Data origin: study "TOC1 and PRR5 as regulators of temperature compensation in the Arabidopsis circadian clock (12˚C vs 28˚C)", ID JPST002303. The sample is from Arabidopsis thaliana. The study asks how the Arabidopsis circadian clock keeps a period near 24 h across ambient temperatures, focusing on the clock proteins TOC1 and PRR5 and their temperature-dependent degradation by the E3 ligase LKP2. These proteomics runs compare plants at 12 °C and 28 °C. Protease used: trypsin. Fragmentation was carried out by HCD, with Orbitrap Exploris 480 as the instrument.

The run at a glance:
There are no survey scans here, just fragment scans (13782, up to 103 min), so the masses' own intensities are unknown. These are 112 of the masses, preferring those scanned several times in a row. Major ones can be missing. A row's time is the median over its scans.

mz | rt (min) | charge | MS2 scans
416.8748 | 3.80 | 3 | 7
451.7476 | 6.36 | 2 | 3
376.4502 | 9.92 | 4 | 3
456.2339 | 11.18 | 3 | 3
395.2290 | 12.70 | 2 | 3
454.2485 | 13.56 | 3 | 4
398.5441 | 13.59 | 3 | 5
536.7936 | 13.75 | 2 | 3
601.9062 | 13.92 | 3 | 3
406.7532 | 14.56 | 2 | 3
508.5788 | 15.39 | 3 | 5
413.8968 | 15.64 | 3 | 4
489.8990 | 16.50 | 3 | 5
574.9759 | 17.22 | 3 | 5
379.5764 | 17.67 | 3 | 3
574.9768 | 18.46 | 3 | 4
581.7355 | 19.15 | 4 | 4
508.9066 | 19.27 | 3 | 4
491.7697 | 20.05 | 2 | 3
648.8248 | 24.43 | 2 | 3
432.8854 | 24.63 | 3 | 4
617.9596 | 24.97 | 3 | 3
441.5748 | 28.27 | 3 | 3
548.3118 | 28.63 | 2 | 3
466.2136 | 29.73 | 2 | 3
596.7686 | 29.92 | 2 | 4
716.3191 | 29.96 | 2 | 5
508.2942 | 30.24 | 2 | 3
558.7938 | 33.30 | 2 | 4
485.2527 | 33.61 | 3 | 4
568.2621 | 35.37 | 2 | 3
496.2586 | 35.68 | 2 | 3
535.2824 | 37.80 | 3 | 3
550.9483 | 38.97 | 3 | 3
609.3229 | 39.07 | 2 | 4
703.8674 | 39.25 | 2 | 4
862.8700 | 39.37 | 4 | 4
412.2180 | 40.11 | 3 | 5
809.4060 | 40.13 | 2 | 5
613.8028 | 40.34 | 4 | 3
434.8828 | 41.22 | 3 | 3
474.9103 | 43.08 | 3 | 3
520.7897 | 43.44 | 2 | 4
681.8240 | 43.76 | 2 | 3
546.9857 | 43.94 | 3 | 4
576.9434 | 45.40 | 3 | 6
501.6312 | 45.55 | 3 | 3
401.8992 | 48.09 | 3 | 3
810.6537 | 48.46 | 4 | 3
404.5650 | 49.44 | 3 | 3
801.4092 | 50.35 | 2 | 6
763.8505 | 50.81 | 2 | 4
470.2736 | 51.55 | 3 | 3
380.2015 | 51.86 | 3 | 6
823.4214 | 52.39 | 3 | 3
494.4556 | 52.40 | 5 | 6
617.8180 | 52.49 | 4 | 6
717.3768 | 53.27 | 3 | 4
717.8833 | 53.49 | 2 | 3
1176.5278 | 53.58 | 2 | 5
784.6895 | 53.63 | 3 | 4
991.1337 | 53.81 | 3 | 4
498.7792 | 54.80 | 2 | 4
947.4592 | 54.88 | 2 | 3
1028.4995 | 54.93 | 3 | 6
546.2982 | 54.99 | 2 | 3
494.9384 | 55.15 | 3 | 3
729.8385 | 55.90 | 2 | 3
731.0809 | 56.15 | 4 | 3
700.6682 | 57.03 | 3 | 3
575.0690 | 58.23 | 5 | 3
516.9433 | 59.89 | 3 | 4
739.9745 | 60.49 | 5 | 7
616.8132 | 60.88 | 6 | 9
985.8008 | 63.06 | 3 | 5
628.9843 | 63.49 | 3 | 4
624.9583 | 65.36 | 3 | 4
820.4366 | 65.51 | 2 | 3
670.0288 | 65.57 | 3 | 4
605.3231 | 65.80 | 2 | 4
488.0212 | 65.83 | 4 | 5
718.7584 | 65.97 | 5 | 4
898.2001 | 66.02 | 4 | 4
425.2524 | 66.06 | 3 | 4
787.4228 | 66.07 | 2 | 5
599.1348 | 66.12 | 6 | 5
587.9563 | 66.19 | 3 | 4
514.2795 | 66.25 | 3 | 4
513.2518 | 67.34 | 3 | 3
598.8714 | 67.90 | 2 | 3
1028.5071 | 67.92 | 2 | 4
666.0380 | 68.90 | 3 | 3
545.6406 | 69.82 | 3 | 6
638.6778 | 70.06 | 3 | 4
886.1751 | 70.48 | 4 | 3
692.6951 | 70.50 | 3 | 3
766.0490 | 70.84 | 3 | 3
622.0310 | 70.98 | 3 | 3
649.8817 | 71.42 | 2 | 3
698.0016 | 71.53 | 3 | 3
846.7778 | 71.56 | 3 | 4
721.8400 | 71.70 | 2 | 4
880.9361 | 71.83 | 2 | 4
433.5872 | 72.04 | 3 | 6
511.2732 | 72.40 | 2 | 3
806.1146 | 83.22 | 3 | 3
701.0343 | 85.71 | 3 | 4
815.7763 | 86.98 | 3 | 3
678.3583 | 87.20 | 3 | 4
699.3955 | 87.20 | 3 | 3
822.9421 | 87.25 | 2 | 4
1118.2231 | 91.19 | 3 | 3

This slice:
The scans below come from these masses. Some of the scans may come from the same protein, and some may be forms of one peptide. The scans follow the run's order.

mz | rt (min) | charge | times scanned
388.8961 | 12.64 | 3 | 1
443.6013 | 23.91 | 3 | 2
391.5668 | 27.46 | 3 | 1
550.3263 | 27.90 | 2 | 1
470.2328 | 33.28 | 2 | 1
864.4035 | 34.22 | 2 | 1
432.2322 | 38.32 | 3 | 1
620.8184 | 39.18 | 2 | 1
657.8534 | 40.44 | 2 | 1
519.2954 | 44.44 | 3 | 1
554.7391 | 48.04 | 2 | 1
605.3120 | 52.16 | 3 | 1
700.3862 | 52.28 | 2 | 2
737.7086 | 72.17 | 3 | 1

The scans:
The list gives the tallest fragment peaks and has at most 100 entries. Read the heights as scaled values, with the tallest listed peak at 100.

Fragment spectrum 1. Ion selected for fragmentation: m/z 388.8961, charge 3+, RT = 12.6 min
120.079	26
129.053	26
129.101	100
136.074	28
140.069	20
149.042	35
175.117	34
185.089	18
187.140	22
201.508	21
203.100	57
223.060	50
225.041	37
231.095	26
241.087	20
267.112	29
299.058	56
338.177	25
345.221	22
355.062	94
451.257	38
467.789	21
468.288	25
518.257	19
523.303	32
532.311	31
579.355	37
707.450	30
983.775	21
Peak assignments: 175.117 [y1 +R], 338.177 [y2 +Y], 451.257 [y3 +I], 579.355 [y4 +K], 707.450 [y5 +K], 467.789 [y7²⁺ +LN], 532.311 [y8²⁺ +E], 231.095 [b2 +TE], 523.303 [y8-H2O²⁺], 203.100 [a2], 136.074 [imm Y]
Proposed peptides:
1) TELNKKIYR, probability 99%

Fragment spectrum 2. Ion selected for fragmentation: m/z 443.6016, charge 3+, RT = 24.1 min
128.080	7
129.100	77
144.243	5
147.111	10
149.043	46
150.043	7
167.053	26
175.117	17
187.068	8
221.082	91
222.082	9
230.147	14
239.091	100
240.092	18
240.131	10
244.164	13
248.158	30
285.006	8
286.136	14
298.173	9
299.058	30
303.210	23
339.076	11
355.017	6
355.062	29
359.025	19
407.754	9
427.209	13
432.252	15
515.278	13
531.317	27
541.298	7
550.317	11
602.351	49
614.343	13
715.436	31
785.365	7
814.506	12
Peak assignments: 175.117 [y1 +R], 303.210 [y2 +K], 432.252 [y3 +E], 531.317 [y4 +V], 602.351 [y5 +A], 715.436 [y6 +L], 814.506 [y7 +V], 407.754 [y7²⁺], 550.317 [y10²⁺ +EGV], 230.147 [b2 +TK], 515.278 [b5 +EGV], 614.343 [b6 +V], 286.136 [int. EGV]
Proposed peptides:
1) TKEGVVLAVEKR, probability 99%

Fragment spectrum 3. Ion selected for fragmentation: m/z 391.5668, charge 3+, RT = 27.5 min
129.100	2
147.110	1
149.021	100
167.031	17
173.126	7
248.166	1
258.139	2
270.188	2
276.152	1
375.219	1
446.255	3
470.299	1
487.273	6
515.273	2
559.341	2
Against scan 2, the neutral mass is about 156.10 Da lighter. Shared peaks include that scan's b5. Moved by the same mass: that scan's y2 to 147.110 (y1 here), y3 to 276.152 (y2 here), y4 to 375.219 (y3 here), y5 to 446.255 (y4 here), y6 to 559.341 (y5 here).
Peak assignments: 147.110 [y1 +K], 276.152 [y2 +E], 375.219 [y3 +V], 446.255 [y4 +A], 559.341 [y5 +L], 515.273 [b5], 258.139 [b5²⁺], 129.100 [y1-H2O]
Proposed peptides:
1) TKEGVVLAVEK, probability 90%

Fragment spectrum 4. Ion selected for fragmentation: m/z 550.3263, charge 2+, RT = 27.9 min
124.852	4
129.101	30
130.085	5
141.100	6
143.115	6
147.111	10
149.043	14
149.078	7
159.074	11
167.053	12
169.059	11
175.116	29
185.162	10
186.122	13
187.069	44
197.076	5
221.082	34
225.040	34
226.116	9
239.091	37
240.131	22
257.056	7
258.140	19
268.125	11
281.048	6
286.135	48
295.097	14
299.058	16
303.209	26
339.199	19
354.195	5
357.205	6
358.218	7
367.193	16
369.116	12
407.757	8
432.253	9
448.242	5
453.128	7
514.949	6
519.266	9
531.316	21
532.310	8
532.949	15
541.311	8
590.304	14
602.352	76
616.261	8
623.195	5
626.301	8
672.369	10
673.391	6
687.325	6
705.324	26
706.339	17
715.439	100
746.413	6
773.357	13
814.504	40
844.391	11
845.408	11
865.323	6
Compared with scan 2, this peptide measures about 229.14 Da lighter. Shared peaks include scan 2's y1, y2, y3, y4, y5, y6, y7 and y7²⁺. Shifted by that mass: that scan's b5 to 286.135 (b3 here).
Peak assignments: 175.116 [y1 +R], 303.209 [y2 +K], 432.253 [y3 +E], 531.316 [y4 +V], 602.352 [y5 +A], 715.439 [y6 +L], 358.218 [y6²⁺], 814.504 [y7 +V], 407.757 [y7²⁺], 187.069 [b2 +EG], 286.135 [b3 +V], 169.059 [b2-H2O], 268.125 [b3-H2O], 367.193 [b4-H2O], 159.074 [a2], 258.140 [a3], 541.311 [prec-H2O²⁺]
Proposed peptides:
1) EGVVLAVEKR, probability 99%

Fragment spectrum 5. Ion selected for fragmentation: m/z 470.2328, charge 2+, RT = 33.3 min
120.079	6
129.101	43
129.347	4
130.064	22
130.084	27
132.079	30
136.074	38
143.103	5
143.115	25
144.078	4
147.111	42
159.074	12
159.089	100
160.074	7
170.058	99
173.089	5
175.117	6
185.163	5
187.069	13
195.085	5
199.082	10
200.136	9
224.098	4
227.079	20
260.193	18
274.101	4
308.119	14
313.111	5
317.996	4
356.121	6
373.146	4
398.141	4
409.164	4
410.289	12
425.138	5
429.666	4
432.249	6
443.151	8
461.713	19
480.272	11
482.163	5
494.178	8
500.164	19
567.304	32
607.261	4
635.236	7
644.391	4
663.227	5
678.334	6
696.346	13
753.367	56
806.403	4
Peak assignments: 147.111 [y1 +K], 260.193 [y2 +I], 480.272 [y4 +GY], 567.304 [y5 +S], 696.346 [y6 +E], 753.367 [y7 +G], 373.146 [b3 +WGE], 129.101 [y1-H2O], 130.084 [y1-NH3], 678.334 [y6-H2O], 461.713 [prec-NH3²⁺], 159.074 [int. GE-CO], 187.069 [int. GE], 274.101 [int. GES], 308.119 [int. SGY], 136.074 [imm Y], 159.089 [imm W]
Proposed peptides:
1) WGESGYIK, probability 99%

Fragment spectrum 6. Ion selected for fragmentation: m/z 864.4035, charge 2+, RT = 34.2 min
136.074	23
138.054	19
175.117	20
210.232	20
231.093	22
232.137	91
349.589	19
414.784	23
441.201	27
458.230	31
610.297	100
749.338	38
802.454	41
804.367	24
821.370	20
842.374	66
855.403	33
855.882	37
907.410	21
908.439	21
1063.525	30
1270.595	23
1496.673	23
Peak assignments: 175.117 [y1 +R], 232.137 [y2 +G], 458.230 [y4 +PE], 907.410 [y8], 1063.525 [y10 +GV], 610.297 [y11²⁺ +R], 749.338 [y13²⁺ +YD], 231.093 [b2 +TE], 821.370 [b7], 1270.595 [b11], 1496.673 [b13 +PE], 441.201 [y4-NH3], 804.367 [b7-NH3], 855.403 [prec-H2O²⁺], 855.882 [prec-NH3²⁺], 136.074 [imm Y]
Proposed peptides:
1) TEYDRGVNTFSPEGR, probability 90%

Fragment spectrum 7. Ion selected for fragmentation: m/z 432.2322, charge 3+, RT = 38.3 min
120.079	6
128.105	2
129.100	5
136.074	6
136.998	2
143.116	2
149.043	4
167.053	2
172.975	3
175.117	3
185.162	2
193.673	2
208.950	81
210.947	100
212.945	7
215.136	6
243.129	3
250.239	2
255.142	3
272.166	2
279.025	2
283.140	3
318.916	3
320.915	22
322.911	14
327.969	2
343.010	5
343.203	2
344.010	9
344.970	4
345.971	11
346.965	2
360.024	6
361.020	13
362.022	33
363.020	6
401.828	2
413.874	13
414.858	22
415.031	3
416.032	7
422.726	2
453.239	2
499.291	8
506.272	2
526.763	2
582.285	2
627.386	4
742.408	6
Peak assignments: 175.117 [y1 +R], 272.166 [y2 +P], 343.203 [y3 +A], 499.291 [y5 +GV], 627.386 [y6 +K], 742.408 [y7 +D], 453.239 [y8²⁺ +Y], 243.129 [b2 +LE], 255.142 [y2-NH3], 582.285 [y10-H2O²⁺], 215.136 [a2], 120.079 [imm F], 136.074 [imm Y]
Proposed peptides:
1) LEFYDKGVAPR, probability 90%

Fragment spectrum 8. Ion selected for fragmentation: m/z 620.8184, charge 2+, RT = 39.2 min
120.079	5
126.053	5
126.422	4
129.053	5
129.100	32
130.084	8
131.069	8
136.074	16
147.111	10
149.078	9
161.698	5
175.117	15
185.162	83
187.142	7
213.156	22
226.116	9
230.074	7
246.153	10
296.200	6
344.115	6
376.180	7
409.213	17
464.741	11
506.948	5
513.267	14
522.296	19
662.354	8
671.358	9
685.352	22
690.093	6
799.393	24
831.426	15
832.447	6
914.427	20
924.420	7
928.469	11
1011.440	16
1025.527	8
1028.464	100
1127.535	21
Peak assignments: 175.117 [y1 +R], 246.153 [y2 +A], 409.213 [y3 +Y], 522.296 [y4 +L], 685.352 [y5 +Y], 799.393 [y6 +N], 914.427 [y7 +D], 1028.464 [y8 +N], 1127.535 [y9 +V], 213.156 [b2 +IV], 1011.440 [y8-NH3], 185.162 [a2], 230.074 [int. ND], 344.115 [int. NDN], 136.074 [imm Y]
Proposed peptides:
1) IVNDNYLYAR, probability 99%

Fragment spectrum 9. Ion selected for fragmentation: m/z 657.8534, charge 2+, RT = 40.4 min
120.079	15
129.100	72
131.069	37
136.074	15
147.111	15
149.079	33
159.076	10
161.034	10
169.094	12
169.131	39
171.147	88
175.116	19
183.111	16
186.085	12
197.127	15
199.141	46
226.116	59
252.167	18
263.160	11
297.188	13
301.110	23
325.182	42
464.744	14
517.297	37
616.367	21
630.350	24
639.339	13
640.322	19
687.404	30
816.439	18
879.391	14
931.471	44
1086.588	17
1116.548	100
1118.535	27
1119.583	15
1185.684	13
Peak assignments: 175.116 [y1 +R], 517.297 [y5], 616.367 [y6 +V], 687.404 [y7 +A], 816.439 [y8 +E], 931.471 [y9 +D], 1116.548 [y11 +GQ], 199.141 [b2 +VV], 171.147 [a2], 301.110 [int. GQD]
Proposed peptides:
1) VVGQDEAVAAISR, probability 90%

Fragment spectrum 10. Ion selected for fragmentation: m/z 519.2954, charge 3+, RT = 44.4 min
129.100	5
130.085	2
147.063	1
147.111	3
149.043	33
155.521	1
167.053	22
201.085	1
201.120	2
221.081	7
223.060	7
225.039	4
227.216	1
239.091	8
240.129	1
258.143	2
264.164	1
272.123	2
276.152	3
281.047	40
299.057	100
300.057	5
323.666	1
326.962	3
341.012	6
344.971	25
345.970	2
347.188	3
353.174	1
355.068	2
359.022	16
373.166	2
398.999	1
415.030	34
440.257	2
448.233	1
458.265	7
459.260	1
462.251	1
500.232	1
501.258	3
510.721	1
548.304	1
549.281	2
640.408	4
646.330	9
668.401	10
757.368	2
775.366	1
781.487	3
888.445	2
Peak assignments: 147.111 [y1 +K], 276.152 [y2 +E], 462.251 [y4 +SV], 549.281 [y5 +S], 646.330 [y6 +P], 323.666 [y6²⁺], 775.366 [y7 +E], 888.445 [y8 +L], 458.265 [b4], 668.401 [b6 +PL], 781.487 [b7 +L], 129.100 [y1-H2O], 130.085 [y1-NH3], 258.143 [y2-H2O], 757.368 [y7-H2O], 440.257 [b4-H2O], 640.408 [a6]
Proposed peptides:
1) RITSPLLEPSSVEK, probability 90%

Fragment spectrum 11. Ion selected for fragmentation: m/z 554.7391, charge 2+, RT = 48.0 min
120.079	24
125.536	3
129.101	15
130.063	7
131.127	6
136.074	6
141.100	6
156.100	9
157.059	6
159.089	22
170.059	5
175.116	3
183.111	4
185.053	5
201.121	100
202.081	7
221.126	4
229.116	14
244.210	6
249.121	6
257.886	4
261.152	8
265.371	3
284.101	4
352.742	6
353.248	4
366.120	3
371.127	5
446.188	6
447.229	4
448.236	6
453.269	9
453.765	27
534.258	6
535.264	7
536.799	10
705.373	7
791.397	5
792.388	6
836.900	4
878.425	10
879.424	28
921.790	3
Peak assignments: no assignments
Proposed peptides: unassigned

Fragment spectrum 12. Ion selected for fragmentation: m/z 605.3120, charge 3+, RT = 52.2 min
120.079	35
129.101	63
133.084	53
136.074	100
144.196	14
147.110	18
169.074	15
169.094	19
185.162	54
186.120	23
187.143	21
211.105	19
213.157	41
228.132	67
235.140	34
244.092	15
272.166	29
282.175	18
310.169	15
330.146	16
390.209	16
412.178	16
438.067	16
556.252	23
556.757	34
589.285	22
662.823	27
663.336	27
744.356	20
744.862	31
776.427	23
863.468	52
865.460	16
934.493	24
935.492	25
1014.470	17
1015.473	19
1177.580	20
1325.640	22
Peak assignments: 272.166 [y2 +PR], 186.120 [y3²⁺ +V], 776.427 [y7], 863.468 [y8 +S], 934.493 [y9 +A], 1177.580 [y11 +NE], 589.285 [y11²⁺], 662.823 [y12²⁺ +F], 744.356 [y13²⁺ +Y], 228.132 [b2 +IN], 211.105 [b2-NH3], 310.169 [b3-NH3], 120.079 [imm F], 136.074 [imm Y], 744.862 [y13²⁺ M+1], 935.492 [y9 M+1]
Proposed peptides:
1) INVYFNEASGGKYVPR, probability 99%

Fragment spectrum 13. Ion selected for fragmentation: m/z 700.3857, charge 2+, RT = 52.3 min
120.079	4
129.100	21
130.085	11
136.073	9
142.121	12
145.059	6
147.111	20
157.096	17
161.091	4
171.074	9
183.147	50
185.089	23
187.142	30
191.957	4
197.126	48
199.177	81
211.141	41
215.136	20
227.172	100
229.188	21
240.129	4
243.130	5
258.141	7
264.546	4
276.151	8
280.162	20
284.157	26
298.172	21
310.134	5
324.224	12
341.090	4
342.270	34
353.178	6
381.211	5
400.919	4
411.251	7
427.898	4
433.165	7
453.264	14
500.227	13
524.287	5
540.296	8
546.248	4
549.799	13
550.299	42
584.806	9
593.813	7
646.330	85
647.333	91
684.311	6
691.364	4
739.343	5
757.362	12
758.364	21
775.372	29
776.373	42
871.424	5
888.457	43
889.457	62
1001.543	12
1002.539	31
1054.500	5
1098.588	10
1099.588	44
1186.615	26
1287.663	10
Compared with scan 10, this peptide measures about 156.11 Da lighter. Recurring here: that scan's y1, y2, y6, y7 and y8.
Peak assignments: 147.111 [y1 +K], 276.151 [y2 +E], 646.330 [y6], 775.372 [y7 +E], 888.457 [y8 +L], 1001.543 [y9 +L], 1098.588 [y10 +P], 549.799 [y10²⁺], 215.136 [b2 +IT], 129.100 [y1-H2O], 130.085 [y1-NH3], 258.141 [y2-H2O], 757.362 [y7-H2O], 871.424 [y8-NH3], 584.806 [y11-NH3²⁺], 197.126 [b2-H2O], 284.157 [b3-H2O], 381.211 [b4-H2O], 187.142 [a2], 280.162 [int. SPL-H2O], 298.172 [int. SPL], 324.224 [int. PLL], 453.264 [int. PLLE], 500.227 [int. PSSVE]
Proposed peptides:
1) ITSPLLEPSSVEK, probability 99%

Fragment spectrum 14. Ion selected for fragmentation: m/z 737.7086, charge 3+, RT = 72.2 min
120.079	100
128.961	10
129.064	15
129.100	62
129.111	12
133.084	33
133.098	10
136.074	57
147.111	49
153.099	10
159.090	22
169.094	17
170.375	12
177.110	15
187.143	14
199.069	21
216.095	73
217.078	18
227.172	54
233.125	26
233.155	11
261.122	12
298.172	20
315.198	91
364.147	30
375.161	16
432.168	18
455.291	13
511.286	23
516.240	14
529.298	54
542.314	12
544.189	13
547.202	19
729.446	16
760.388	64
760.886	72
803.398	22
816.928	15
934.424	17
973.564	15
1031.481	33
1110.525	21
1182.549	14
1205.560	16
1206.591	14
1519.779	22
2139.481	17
Peak assignments: 147.111 [y1 +K], 315.198 [y3 +PA], 973.564 [y9], 1519.779 [y14], 760.388 [y14²⁺], 816.928 [y15²⁺ +L], 216.095 [b2 +TN], 432.168 [b4 +TD], 129.100 [y1-H2O], 298.172 [y3-NH3], 199.069 [b2-NH3], 934.424 [b8-H2O], 169.094 [int. PA], 217.078 [int. TD], 364.147 [int. TDF], 375.161 [int. PYN], 455.291 [int. KVQV], 120.079 [imm F], 136.074 [imm Y], 760.886 [y14²⁺ M+1]
Proposed peptides:
1) TNTDFLPYNGDGFKVQVPAK, probability 90%

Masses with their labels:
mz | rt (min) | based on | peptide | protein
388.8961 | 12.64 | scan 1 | TELNKKIYR | ARP1
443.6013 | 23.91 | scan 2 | TKEGVVLAVEKR | PAE1 (or a close relative)
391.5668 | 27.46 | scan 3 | TKEGVVLAVEK | PAE1 (or a close relative)
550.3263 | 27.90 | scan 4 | EGVVLAVEKR | PAE1 (or a close relative)
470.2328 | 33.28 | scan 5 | WGESGYIK | RD21B
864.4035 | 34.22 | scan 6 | TEYDRGVNTFSPEGR | PAE1 (or a close relative)
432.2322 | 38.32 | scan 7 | LEFYDKGVAPR | Nucleolar protein 56 (A0A7G2E185)
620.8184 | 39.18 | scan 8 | IVNDNYLYAR | Nucleolar protein 56 (A0A7G2E185)
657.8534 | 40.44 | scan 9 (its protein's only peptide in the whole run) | VVGQDEAVAAISR | CLPD (rests on one peptide)
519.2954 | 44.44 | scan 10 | RITSPLLEPSSVEK | PAE1 (or a close relative)
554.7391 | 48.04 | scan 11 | unassigned | -
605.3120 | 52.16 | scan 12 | INVYFNEASGGKYVPR | TUBB9
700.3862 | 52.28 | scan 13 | ITSPLLEPSSVEK | PAE1 (or a close relative)
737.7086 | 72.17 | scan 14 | TNTDFLPYNGDGFKVQVPAK | PSBP1

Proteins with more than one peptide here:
- Scans 2, 3, 4, 6, 10 and 13: 6 peptides of Proteasome subunit alpha type-5-A (PAE1, O81149). These scans cover residues 6-20 and 42-66 of its 237 residues. Each could also come from a close relative.
- Scans 7 and 8: 2 peptides of Nucleolar protein 56 (AT9943_LOCUS4049, A0A7G2E185). These scans cover residues 1294-1303 and 1496-1506 of its 1663 residues.